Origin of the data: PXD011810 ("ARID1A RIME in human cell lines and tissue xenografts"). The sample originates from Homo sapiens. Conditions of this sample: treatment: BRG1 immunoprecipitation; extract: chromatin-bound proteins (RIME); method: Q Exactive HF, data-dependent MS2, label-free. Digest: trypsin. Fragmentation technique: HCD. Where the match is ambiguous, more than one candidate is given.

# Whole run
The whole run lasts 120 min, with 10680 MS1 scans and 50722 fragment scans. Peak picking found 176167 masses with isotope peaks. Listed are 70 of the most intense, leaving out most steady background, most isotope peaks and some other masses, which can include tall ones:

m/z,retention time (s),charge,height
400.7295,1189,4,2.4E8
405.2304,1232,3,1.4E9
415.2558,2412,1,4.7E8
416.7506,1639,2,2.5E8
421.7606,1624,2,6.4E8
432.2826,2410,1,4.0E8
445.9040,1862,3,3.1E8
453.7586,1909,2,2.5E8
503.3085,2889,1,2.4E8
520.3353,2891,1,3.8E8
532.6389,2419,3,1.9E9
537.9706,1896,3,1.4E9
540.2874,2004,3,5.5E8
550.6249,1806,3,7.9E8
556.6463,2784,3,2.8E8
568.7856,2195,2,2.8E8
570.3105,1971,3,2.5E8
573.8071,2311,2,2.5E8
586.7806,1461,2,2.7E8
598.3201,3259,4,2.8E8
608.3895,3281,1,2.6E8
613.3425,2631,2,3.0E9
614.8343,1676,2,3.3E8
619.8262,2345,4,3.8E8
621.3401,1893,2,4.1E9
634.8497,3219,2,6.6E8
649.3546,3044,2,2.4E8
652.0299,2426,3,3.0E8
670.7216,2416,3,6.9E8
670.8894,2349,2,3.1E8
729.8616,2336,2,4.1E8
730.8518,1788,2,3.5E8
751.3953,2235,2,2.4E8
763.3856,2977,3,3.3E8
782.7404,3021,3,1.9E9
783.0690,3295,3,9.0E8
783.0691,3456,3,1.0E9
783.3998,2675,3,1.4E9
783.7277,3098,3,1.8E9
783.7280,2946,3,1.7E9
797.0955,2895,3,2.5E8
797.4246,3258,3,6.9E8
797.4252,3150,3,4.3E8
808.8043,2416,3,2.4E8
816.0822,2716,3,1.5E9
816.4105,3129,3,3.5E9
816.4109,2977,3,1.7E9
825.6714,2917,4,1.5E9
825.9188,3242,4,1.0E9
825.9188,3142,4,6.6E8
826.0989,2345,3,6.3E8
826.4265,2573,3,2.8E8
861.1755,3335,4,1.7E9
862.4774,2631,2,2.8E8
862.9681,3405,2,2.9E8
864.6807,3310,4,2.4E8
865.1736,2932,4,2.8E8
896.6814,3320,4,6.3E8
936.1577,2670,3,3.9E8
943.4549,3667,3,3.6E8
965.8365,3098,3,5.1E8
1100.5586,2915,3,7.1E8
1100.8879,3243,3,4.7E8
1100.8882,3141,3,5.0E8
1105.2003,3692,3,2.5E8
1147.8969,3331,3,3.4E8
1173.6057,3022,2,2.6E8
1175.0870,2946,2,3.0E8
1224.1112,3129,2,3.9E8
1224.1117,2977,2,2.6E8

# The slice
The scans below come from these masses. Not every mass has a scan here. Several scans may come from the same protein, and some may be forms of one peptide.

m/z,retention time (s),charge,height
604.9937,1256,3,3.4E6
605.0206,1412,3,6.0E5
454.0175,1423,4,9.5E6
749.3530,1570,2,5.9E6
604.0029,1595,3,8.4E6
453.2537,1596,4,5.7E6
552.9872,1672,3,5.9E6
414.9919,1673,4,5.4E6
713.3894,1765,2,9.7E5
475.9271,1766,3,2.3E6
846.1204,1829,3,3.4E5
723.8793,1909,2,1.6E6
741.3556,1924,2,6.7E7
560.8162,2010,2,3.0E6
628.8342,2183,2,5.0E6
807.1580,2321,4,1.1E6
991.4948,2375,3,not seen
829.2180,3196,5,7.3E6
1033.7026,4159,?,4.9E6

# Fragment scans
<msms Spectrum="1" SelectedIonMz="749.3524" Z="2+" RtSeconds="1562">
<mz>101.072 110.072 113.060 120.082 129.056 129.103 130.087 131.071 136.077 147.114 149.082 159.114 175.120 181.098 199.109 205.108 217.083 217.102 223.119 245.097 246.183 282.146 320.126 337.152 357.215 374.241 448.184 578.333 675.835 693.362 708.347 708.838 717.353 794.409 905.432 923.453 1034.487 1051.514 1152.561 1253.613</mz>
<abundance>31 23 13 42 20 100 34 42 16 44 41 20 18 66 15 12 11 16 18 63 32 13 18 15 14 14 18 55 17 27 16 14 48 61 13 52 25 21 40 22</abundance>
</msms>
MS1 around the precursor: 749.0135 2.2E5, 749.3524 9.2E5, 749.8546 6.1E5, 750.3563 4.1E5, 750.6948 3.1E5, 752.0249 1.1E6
Identified fragments: {"147.114": "y_1 +K", "246.183": "y_2 +V", "374.241": "y_3 +Q", "578.333": "y_5 +GF", "693.362": "y_6 +D", "794.409": "y_7 +T", "923.453": "y_8 +E", "1051.514": "y_9 +Q", "1152.561": "y_10 +T", "1253.613": "y_11 +T", "675.835": "y_12^2 +P", "245.097": "b_2 +M[Oxidation]P", "129.103": "y_1-H2O", "130.087": "y_1-NH3", "357.215": "y_3-NH3", "1034.487": "y_9-NH3", "181.098": "b_2-CH4SO", "282.146": "b_3-CH4SO", "217.102": "a_2", "717.353": "precursor-CH4SO^2", "199.109": "int. PT", "217.083": "int. TD", "320.126": "int. DGF", "448.184": "int. DGFQ", "101.072": "imm. Q", "120.082": "imm. F"}
Possible identities: {"M[Oxidation]PTTQETDGFQVK": 0.99}
From: SWI/SNF-related matrix-associated actin-dependent regulator of chromatin subfamily D member 2 (SMARCD2, Q92925)

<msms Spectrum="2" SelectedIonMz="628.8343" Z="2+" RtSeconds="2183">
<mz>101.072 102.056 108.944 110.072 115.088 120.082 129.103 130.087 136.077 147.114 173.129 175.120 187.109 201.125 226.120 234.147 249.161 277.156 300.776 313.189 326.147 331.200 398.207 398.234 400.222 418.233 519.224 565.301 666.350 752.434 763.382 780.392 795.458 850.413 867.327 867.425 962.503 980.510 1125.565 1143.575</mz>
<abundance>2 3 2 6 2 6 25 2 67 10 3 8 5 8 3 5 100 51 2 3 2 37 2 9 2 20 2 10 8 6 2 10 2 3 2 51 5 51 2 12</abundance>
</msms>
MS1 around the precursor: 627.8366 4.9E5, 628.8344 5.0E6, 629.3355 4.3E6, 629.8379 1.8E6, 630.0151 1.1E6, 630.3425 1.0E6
Identified fragments: {"147.114": "y_1 +K", "234.147": "y_2 +S", "331.200": "y_3 +P", "418.233": "y_4 +S", "565.301": "y_5 +F", "666.350": "y_6 +T", "780.392": "y_7 +N", "867.425": "y_8 +S", "980.510": "y_9 +I", "1143.575": "y_10 +Y", "277.156": "b_2 +IY", "129.103": "y_1-H2O", "130.087": "y_1-NH3", "313.189": "y_3-H2O", "400.222": "y_4-H2O", "962.503": "y_9-H2O", "1125.565": "y_10-H2O", "249.161": "a_2", "173.129": "int. IS-CO", "201.125": "int. IS", "120.082": "imm. F", "136.077": "imm. Y"}
Possible identities: {"IYISNTFSPSK": 0.99}
From: SWI/SNF-related matrix-associated actin-dependent regulator of chromatin subfamily D member 2 (SMARCD2, Q92925)

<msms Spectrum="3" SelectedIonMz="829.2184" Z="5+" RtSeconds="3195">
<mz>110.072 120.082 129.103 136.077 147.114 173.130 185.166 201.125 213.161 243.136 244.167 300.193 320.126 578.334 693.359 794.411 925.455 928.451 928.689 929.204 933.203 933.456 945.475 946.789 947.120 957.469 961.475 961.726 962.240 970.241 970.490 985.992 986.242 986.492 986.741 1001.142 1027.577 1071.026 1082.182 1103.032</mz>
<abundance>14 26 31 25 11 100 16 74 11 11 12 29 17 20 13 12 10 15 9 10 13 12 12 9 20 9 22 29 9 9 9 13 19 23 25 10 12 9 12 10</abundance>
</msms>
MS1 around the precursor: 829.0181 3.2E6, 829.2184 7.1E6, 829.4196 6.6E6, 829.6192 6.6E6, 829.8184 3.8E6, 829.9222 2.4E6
Identified fragments: {"147.114": "y_1 +K", "578.334": "y_5", "693.359": "y_6 +D", "794.411": "y_7 +T", "1103.032": "y_18^2", "946.789": "y_24^3", "1001.142": "y_25^3 +Y", "201.125": "b_2 +SL", "300.193": "b_3 +V", "1027.577": "b_9", "129.103": "y_1-H2O", "1071.026": "y_18-CH4SO^2", "173.130": "a_2", "185.166": "int. LV-CO", "213.161": "int. LV", "243.136": "int. IE", "320.126": "int. DGF", "110.072": "imm. H", "120.082": "imm. F", "136.077": "imm. Y", "947.120": "y_24^3 13C"}
Possible identities: {"SLVIELDKELYGPDNHLVEWHRM[Oxidation]PTTQETDGFQVK picked at isotope +1": 0.80, "SLVIELDKELYGPDN[Deamidated]HLVEWHRM[Oxidation]PTTQETDGFQVK": 0.10}
From: SWI/SNF-related matrix-associated actin-dependent regulator of chromatin subfamily D member 2 (SMARCD2, Q92925)

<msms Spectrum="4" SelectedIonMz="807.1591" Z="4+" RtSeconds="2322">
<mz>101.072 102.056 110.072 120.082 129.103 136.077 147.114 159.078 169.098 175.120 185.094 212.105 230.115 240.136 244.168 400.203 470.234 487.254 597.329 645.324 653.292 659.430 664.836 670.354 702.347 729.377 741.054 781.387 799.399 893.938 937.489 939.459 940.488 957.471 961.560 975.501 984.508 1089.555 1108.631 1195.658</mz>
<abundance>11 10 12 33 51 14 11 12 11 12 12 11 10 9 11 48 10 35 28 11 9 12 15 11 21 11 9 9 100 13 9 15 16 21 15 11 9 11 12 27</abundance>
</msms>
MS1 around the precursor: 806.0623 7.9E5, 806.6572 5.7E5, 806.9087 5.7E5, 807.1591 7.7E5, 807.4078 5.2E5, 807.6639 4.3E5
Identified fragments: {"147.114": "y_1 +K", "487.254": "y_5", "645.324": "y_7 +GT", "702.347": "y_8 +G", "799.399": "y_9 +P", "400.203": "y_9^2", "957.471": "y_11 +GT", "659.430": "b_5", "961.560": "b_8 +SNT", "1108.631": "b_9 +F", "1195.658": "b_10 +S", "940.488": "b_17^2", "129.103": "y_1-H2O", "781.387": "y_9-H2O", "939.459": "y_11-H2O", "470.234": "y_11-H2O^2", "1089.555": "b_21-H2O^2", "159.078": "int. SA", "169.098": "int. PA", "185.094": "int. SP", "212.105": "int. PGG", "230.115": "int. AGT", "102.056": "imm. E", "120.082": "imm. F", "136.077": "imm. Y"}
Possible identities: {"LRIYISNTFSPSKAEGDSAGTAGTPGGTPAGDK picked at isotope +2": 0.90}
From: SWI/SNF-related matrix-associated actin-dependent regulator of chromatin subfamily D member 2 (SMARCD2, Q92925)

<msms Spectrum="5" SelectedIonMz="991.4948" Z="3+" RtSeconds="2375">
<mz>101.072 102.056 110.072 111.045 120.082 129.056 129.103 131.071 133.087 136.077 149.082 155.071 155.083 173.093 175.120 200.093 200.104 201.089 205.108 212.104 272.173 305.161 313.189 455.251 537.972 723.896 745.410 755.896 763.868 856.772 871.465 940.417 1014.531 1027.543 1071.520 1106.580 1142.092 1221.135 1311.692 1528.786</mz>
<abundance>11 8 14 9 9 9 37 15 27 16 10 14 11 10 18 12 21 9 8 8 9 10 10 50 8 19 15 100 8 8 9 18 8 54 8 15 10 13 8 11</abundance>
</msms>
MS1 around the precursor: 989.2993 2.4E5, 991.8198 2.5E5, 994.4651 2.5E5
Identified fragments: {"871.465": "y_16^2", "1027.543": "y_20^2", "1106.580": "y_22^2 +GT", "1142.092": "y_23^2 +A", "1221.135": "y_25^2 +GT", "201.089": "b_2 +AE", "129.103": "y_1-H2O", "173.093": "a_2", "102.056": "imm. E"}
Possible identities: {"AEGDSAGTAGTPGGTPAGDKVASWELRVEGK picked at isotope +1": 0.60}
From: SWI/SNF-related matrix-associated actin-dependent regulator of chromatin subfamily D member 2 (SMARCD2, Q92925), if the peptide is right

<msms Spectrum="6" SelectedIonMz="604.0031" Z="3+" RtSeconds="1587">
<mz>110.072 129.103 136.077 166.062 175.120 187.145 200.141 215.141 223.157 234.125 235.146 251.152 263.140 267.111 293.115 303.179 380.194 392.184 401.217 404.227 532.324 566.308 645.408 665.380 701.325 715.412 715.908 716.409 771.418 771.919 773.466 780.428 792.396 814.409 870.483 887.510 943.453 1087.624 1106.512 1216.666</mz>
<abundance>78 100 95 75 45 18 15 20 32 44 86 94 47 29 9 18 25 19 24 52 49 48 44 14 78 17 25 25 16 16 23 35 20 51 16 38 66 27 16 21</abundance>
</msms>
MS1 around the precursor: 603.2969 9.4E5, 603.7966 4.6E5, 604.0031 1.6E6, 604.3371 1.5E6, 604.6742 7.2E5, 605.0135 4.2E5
Identified fragments: {"175.120": "y_1 +R", "303.179": "y_2 +Q", "404.227": "y_3 +T", "532.324": "y_4 +K", "645.408": "y_5 +L", "773.466": "y_6 +Q", "887.510": "y_7 +N", "1087.624": "y_9 +SI", "1216.666": "y_10 +E", "665.380": "y_11^2 +I", "715.908": "y_12^2 +T", "780.428": "y_13^2 +E", "566.308": "y_14^3 +H", "251.152": "b_2 +IH", "380.194": "b_3 +E", "870.483": "y_7-NH3", "771.418": "y_13-H2O^2", "771.919": "y_13-NH3^2", "792.396": "b_7-H2O", "223.157": "a_2", "187.145": "int. TI-CO", "215.141": "int. TI", "267.111": "int. HE", "110.072": "imm. H", "716.409": "y_12^2 13C"}
Possible identities: {"IHETIESINQLKTQR": 0.99}
From: SWI/SNF-related matrix-associated actin-dependent regulator of chromatin subfamily D member 2 (SMARCD2, Q92925)
Probable second peptide in the scan: VYELGNEPER/2 at m/z 603.30, with b_2 263.140, b_3 392.184, y_3 401.217, y_6 701.325, y_7 814.409, y_8 943.453, y_9 1106.512

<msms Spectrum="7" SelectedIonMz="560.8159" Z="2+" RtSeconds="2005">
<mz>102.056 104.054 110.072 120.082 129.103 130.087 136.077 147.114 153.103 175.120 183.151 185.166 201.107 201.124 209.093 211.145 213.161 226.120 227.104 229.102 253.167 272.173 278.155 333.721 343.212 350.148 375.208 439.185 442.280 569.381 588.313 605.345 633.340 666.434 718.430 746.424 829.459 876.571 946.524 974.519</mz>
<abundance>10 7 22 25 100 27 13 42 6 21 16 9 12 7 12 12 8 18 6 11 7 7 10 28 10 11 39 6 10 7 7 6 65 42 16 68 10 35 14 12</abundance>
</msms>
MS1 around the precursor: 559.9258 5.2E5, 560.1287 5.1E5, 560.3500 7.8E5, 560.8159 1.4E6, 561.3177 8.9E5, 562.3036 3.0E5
Identified fragments: {"147.114": "y_1 +K", "278.155": "y_2 +M", "375.208": "y_3 +P", "633.340": "b_5", "746.424": "b_6 +I", "974.519": "b_8 +PM", "129.103": "y_1-H2O", "130.087": "y_1-NH3", "253.167": "b_2-NH3", "605.345": "a_5", "718.430": "a_6", "946.524": "a_8", "102.056": "imm. E", "104.054": "imm. M", "120.082": "imm. F"}
Possible identities: {"LRFSEIPMK": 0.99}
From: SWI/SNF-related matrix-associated actin-dependent regulator of chromatin subfamily D member 2 (SMARCD2, Q92925)

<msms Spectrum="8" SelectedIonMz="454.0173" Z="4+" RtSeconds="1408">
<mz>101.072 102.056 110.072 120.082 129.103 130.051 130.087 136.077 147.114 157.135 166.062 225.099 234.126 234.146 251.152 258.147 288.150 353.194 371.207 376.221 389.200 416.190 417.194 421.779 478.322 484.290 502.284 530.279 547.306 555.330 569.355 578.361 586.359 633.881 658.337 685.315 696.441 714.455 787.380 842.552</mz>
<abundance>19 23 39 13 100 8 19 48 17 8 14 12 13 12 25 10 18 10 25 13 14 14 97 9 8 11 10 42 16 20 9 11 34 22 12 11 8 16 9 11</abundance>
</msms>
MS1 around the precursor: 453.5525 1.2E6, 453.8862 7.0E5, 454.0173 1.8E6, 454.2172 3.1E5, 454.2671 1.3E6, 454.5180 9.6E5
Identified fragments: {"147.114": "y_1 +K", "376.221": "y_3 +TQ", "586.359": "y_5 +PL", "714.455": "y_6 +K", "842.552": "y_7 +K", "421.779": "y_7^2", "478.322": "y_8^2 +I", "578.361": "y_10^2 +EA", "288.150": "b_2 +RM", "417.194": "b_3 +E", "530.279": "b_4 +I", "658.337": "b_5 +Q", "787.380": "b_6 +E", "129.103": "y_1-H2O", "130.087": "y_1-NH3", "258.147": "y_2-NH3", "696.441": "y_6-H2O", "569.355": "y_10-H2O^2", "633.881": "y_11-NH3^2", "389.200": "a_3", "502.284": "a_4", "101.072": "imm. Q", "102.056": "imm. E"}
Possible identities: {"RMEIQEAIKKPLTQK": 0.99}
From: SWI/SNF-related matrix-associated actin-dependent regulator of chromatin subfamily D member 2 (SMARCD2, Q92925)

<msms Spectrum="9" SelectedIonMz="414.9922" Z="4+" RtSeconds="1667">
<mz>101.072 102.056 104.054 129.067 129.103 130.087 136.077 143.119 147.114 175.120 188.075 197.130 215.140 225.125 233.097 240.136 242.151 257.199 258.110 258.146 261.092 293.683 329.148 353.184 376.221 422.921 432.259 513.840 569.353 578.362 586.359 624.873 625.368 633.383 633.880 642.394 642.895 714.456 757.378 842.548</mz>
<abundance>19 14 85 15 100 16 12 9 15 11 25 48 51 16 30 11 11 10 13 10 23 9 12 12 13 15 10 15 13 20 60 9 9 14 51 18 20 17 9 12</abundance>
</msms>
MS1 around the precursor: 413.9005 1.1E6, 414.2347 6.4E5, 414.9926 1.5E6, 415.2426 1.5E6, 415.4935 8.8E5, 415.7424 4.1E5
Against scan 8, this peptide measures about 156.10 Da lighter. Recurring here: that scan's y_1, y_3, y_5, y_6, y_7 and y_10^2. Shifted by that mass: that scan's b_3 to 261.092 (b_2 here).
Identified fragments: {"147.114": "y_1 +K", "376.221": "y_3 +TQ", "586.359": "y_5 +PL", "293.683": "y_5^2", "714.456": "y_6 +K", "842.548": "y_7 +K", "513.840": "y_9^2 +AI", "578.362": "y_10^2 +E", "642.394": "y_11^2 +Q", "261.092": "b_2 +ME", "129.103": "y_1-H2O", "130.087": "y_1-NH3", "258.146": "y_2-NH3", "569.353": "y_10-H2O^2", "633.383": "y_11-H2O^2", "633.880": "y_11-NH3^2", "233.097": "a_2", "197.130": "int. LT-H2O", "215.140": "int. LT", "242.151": "int. IQ", "257.199": "int. KK", "258.110": "int. QE", "329.148": "int. QEA", "101.072": "imm. Q", "102.056": "imm. E", "104.054": "imm. M", "642.895": "y_11^2 13C"}
Possible identities: {"MEIQEAIKKPLTQK": 0.99}
From: SWI/SNF-related matrix-associated actin-dependent regulator of chromatin subfamily D member 2 (SMARCD2, Q92925)

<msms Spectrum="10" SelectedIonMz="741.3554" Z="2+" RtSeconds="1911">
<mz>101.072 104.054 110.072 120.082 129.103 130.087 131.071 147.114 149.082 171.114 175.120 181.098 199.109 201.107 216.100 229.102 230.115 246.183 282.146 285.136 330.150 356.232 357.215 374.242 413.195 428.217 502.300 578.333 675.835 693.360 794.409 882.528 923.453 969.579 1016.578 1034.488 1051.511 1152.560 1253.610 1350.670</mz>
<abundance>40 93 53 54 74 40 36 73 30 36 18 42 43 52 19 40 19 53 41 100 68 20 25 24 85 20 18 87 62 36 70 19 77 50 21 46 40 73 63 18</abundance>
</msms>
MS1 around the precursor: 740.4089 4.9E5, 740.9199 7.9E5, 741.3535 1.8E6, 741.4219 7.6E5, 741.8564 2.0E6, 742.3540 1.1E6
Against scan 1, this peptide measures about 15.99 Da lighter. The peaks in common include that scan's y_5, y_6, y_7, y_8, y_9, y_10, y_11 and y_12^2. Shifted by that mass: scan 1's b_2 to 229.102.
Identified fragments: {"147.114": "y_1 +K", "246.183": "y_2 +V", "374.242": "y_3 +Q", "578.333": "y_5 +GF", "693.360": "y_6 +D", "794.409": "y_7 +T", "923.453": "y_8 +E", "1051.511": "y_9 +Q", "1152.560": "y_10 +T", "1253.610": "y_11 +T", "1350.670": "y_12 +P", "675.835": "y_12^2", "229.102": "b_2 +MP", "330.150": "b_3 +T", "129.103": "y_1-H2O", "130.087": "y_1-NH3", "356.232": "y_3-H2O", "357.215": "y_3-NH3", "1034.488": "y_9-NH3", "201.107": "a_2", "171.114": "int. PT-CO", "181.098": "int. PT-H2O", "199.109": "int. PT", "230.115": "int. TQ", "428.217": "int. PTTQ", "101.072": "imm. Q", "104.054": "imm. M", "120.082": "imm. F"}
Possible identities: {"MPTTQETDGFQVK": 0.99}
From: SWI/SNF-related matrix-associated actin-dependent regulator of chromatin subfamily D member 2 (SMARCD2, Q92925)

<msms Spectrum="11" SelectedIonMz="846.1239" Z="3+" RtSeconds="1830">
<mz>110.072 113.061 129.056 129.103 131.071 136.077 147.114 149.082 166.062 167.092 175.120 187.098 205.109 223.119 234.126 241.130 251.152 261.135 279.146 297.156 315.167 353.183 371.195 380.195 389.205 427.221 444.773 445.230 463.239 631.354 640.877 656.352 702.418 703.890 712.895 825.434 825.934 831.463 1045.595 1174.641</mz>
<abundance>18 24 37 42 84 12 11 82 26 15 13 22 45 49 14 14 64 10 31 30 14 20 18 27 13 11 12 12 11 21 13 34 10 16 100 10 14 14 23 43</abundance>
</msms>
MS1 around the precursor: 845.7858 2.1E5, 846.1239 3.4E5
Identified fragments: {"147.114": "y_1 +K", "702.418": "y_6", "831.463": "y_7 +E", "1045.595": "y_9 +TI", "1174.641": "y_10 +E", "656.352": "y_11^2 +H", "712.895": "y_12^2 +I", "129.103": "y_1-H2O", "703.890": "y_12-H2O^2", "297.156": "int. SIN-H2O", "315.167": "int. SIN", "353.183": "int. QEI-H2O", "371.195": "int. QEI", "380.195": "int. IHE", "110.072": "imm. H"}
Possible identities: {"QQEIASLDVKIHETIESINQLK": 0.90}
From: SWI/SNF-related matrix-associated actin-dependent regulator of chromatin subfamily D member 2 (SMARCD2, Q92925)

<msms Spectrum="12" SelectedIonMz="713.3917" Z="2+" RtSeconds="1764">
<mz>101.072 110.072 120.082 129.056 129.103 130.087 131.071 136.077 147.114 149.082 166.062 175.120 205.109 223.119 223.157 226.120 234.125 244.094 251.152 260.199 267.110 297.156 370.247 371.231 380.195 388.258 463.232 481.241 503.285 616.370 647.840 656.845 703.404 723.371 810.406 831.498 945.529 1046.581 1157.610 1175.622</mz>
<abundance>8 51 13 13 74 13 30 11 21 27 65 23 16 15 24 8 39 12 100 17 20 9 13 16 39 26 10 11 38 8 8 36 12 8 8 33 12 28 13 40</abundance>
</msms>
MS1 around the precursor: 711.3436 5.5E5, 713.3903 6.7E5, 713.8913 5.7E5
Relative to scan 6, the neutral mass is about 384.22 Da lighter. Recurring here: that scan's b_2 and b_3. Moved by the same mass: that scan's y_7 to 503.285 (y_4 here), y_9 to 703.404 (y_6 here).
Identified fragments: {"147.114": "y_1 +K", "260.199": "y_2 +L", "388.258": "y_3 +Q", "503.285": "y_4 +N[Deamidated]", "616.370": "y_5 +I", "703.404": "y_6 +S", "945.529": "y_8 +IE", "1046.581": "y_9 +T", "1175.622": "y_10 +E", "656.845": "y_11^2 +H", "251.152": "b_2 +IH", "380.195": "b_3 +E", "481.241": "b_4 +T", "723.371": "b_6 +IE", "810.406": "b_7 +S", "129.103": "y_1-H2O", "130.087": "y_1-NH3", "370.247": "y_3-H2O", "371.231": "y_3-NH3", "1157.610": "y_10-H2O", "647.840": "y_11-H2O^2", "463.232": "b_4-H2O", "223.157": "a_2", "244.094": "int. N[Deamidated]Q", "267.110": "int. HE", "101.072": "imm. Q", "110.072": "imm. H"}
Possible identities: {"IHETIESIN[Deamidated]QLK": 0.99}
From: SWI/SNF-related matrix-associated actin-dependent regulator of chromatin subfamily D member 2 (SMARCD2, Q92925) (or a close relative)

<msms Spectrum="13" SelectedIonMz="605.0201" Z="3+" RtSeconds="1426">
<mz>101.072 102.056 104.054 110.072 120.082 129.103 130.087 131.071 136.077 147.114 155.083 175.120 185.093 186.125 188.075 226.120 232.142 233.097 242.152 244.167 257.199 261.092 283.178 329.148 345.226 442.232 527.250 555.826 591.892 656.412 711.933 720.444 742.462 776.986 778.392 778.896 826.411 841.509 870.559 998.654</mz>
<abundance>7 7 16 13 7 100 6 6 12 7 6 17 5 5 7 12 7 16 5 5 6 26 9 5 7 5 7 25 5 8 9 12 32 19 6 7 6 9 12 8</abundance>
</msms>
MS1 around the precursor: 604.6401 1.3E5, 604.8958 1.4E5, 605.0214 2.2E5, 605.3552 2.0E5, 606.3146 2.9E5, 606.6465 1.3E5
Compared with scan 9, the neutral mass is about 156.10 Da heavier. The peaks in common include scan 9's b_2. Moved by the same mass, divided by the ion's charge: that scan's y_5 to 742.462 (y_6 here), y_6 to 870.559 (y_7 here), y_7 to 998.654 (y_8 here), y_9^2 to 591.892 (y_10^2 here), y_10^2 to 656.412 (y_11^2 here).
Identified fragments: {"175.120": "y_1 +R", "742.462": "y_6", "870.559": "y_7 +K", "998.654": "y_8 +K", "591.892": "y_10^2 +AI", "656.412": "y_11^2 +E", "720.444": "y_12^2 +Q", "776.986": "y_13^2 +I", "841.509": "y_14^2 +E", "261.092": "b_2 +ME", "711.933": "y_12-NH3^2", "233.097": "a_2", "329.148": "int. QEA", "442.232": "int. IQEA", "101.072": "imm. Q", "102.056": "imm. E", "104.054": "imm. M"}
Possible identities: {"MEIQEAIKKPLTQKR": 0.99}
From: SWI/SNF-related matrix-associated actin-dependent regulator of chromatin subfamily D member 2 (SMARCD2, Q92925)

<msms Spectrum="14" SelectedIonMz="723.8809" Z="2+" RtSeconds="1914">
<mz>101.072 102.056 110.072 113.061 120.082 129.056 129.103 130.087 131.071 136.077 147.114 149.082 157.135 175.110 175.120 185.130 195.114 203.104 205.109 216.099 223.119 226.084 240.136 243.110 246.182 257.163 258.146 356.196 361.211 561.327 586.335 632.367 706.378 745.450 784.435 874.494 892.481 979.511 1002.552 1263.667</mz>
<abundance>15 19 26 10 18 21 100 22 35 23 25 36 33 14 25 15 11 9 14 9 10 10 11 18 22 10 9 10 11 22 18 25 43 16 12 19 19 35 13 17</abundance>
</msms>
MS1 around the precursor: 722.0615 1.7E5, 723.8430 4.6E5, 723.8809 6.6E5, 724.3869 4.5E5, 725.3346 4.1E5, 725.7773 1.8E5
Identified fragments: {"147.114": "y_1 +K", "246.182": "y_2 +V", "361.211": "y_3 +D", "561.327": "y_5 +SL", "632.367": "y_6 +A", "745.450": "y_7 +I", "874.494": "y_8 +E", "1002.552": "y_9 +Q", "203.104": "b_2 +TT", "129.103": "y_1-H2O", "130.087": "y_1-NH3", "175.110": "a_2", "101.072": "imm. Q", "102.056": "imm. E"}
Possible identities: {"TTNQQEIASLDVK": 0.99}
From: SWI/SNF-related matrix-associated actin-dependent regulator of chromatin subfamily D member 2 (SMARCD2, Q92925)

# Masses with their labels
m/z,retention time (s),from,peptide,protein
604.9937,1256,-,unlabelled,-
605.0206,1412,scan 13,MEIQEAIKKPLTQKR,SMARCD2
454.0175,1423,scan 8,RMEIQEAIKKPLTQK,SMARCD2
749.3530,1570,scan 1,M[Oxidation]PTTQETDGFQVK,SMARCD2
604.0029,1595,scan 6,IHETIESINQLKTQR,SMARCD2
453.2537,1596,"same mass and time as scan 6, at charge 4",IHETIESINQLKTQR,SMARCD2
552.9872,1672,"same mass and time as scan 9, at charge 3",MEIQEAIKKPLTQK,SMARCD2
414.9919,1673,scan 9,MEIQEAIKKPLTQK,SMARCD2
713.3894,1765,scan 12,IHETIESIN[Deamidated]QLK,SMARCD2 (or a close relative)
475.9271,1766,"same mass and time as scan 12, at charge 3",IHETIESIN[Deamidated]QLK,SMARCD2 (or a close relative)
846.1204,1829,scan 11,QQEIASLDVKIHETIESINQLK,SMARCD2
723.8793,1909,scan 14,TTNQQEIASLDVK,SMARCD2
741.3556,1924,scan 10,MPTTQETDGFQVK,SMARCD2
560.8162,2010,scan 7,LRFSEIPMK,SMARCD2
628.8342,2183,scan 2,IYISNTFSPSK,SMARCD2
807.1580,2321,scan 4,LRIYISNTFSPSKAEGDSAGTAGTPGGTPAGDK picked at isotope +2,SMARCD2
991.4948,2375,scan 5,AEGDSAGTAGTPGGTPAGDKVASWELRVEGK picked at isotope +1 (uncertain),"SMARCD2, if the peptide is right"
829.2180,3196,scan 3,SLVIELDKELYGPDNHLVEWHRM[Oxidation]PTTQETDGFQVK picked at isotope +1 (uncertain),SMARCD2
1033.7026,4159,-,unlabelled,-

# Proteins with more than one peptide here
- Scans 1, 2, 3, 4, 6, 7, 8, 9, 10, 11, 12, 13 and 14: 12 peptides of SWI/SNF-related matrix-associated actin-dependent regulator of chromatin subfamily D member 2 (SMARCD2, Q92925). These scans cover residues 177-192, 194-226, 255-289, 368-376 and 427-454 of its 531 residues. 1 of the peptides could also come from a close relative. Scan 5 may belong here too.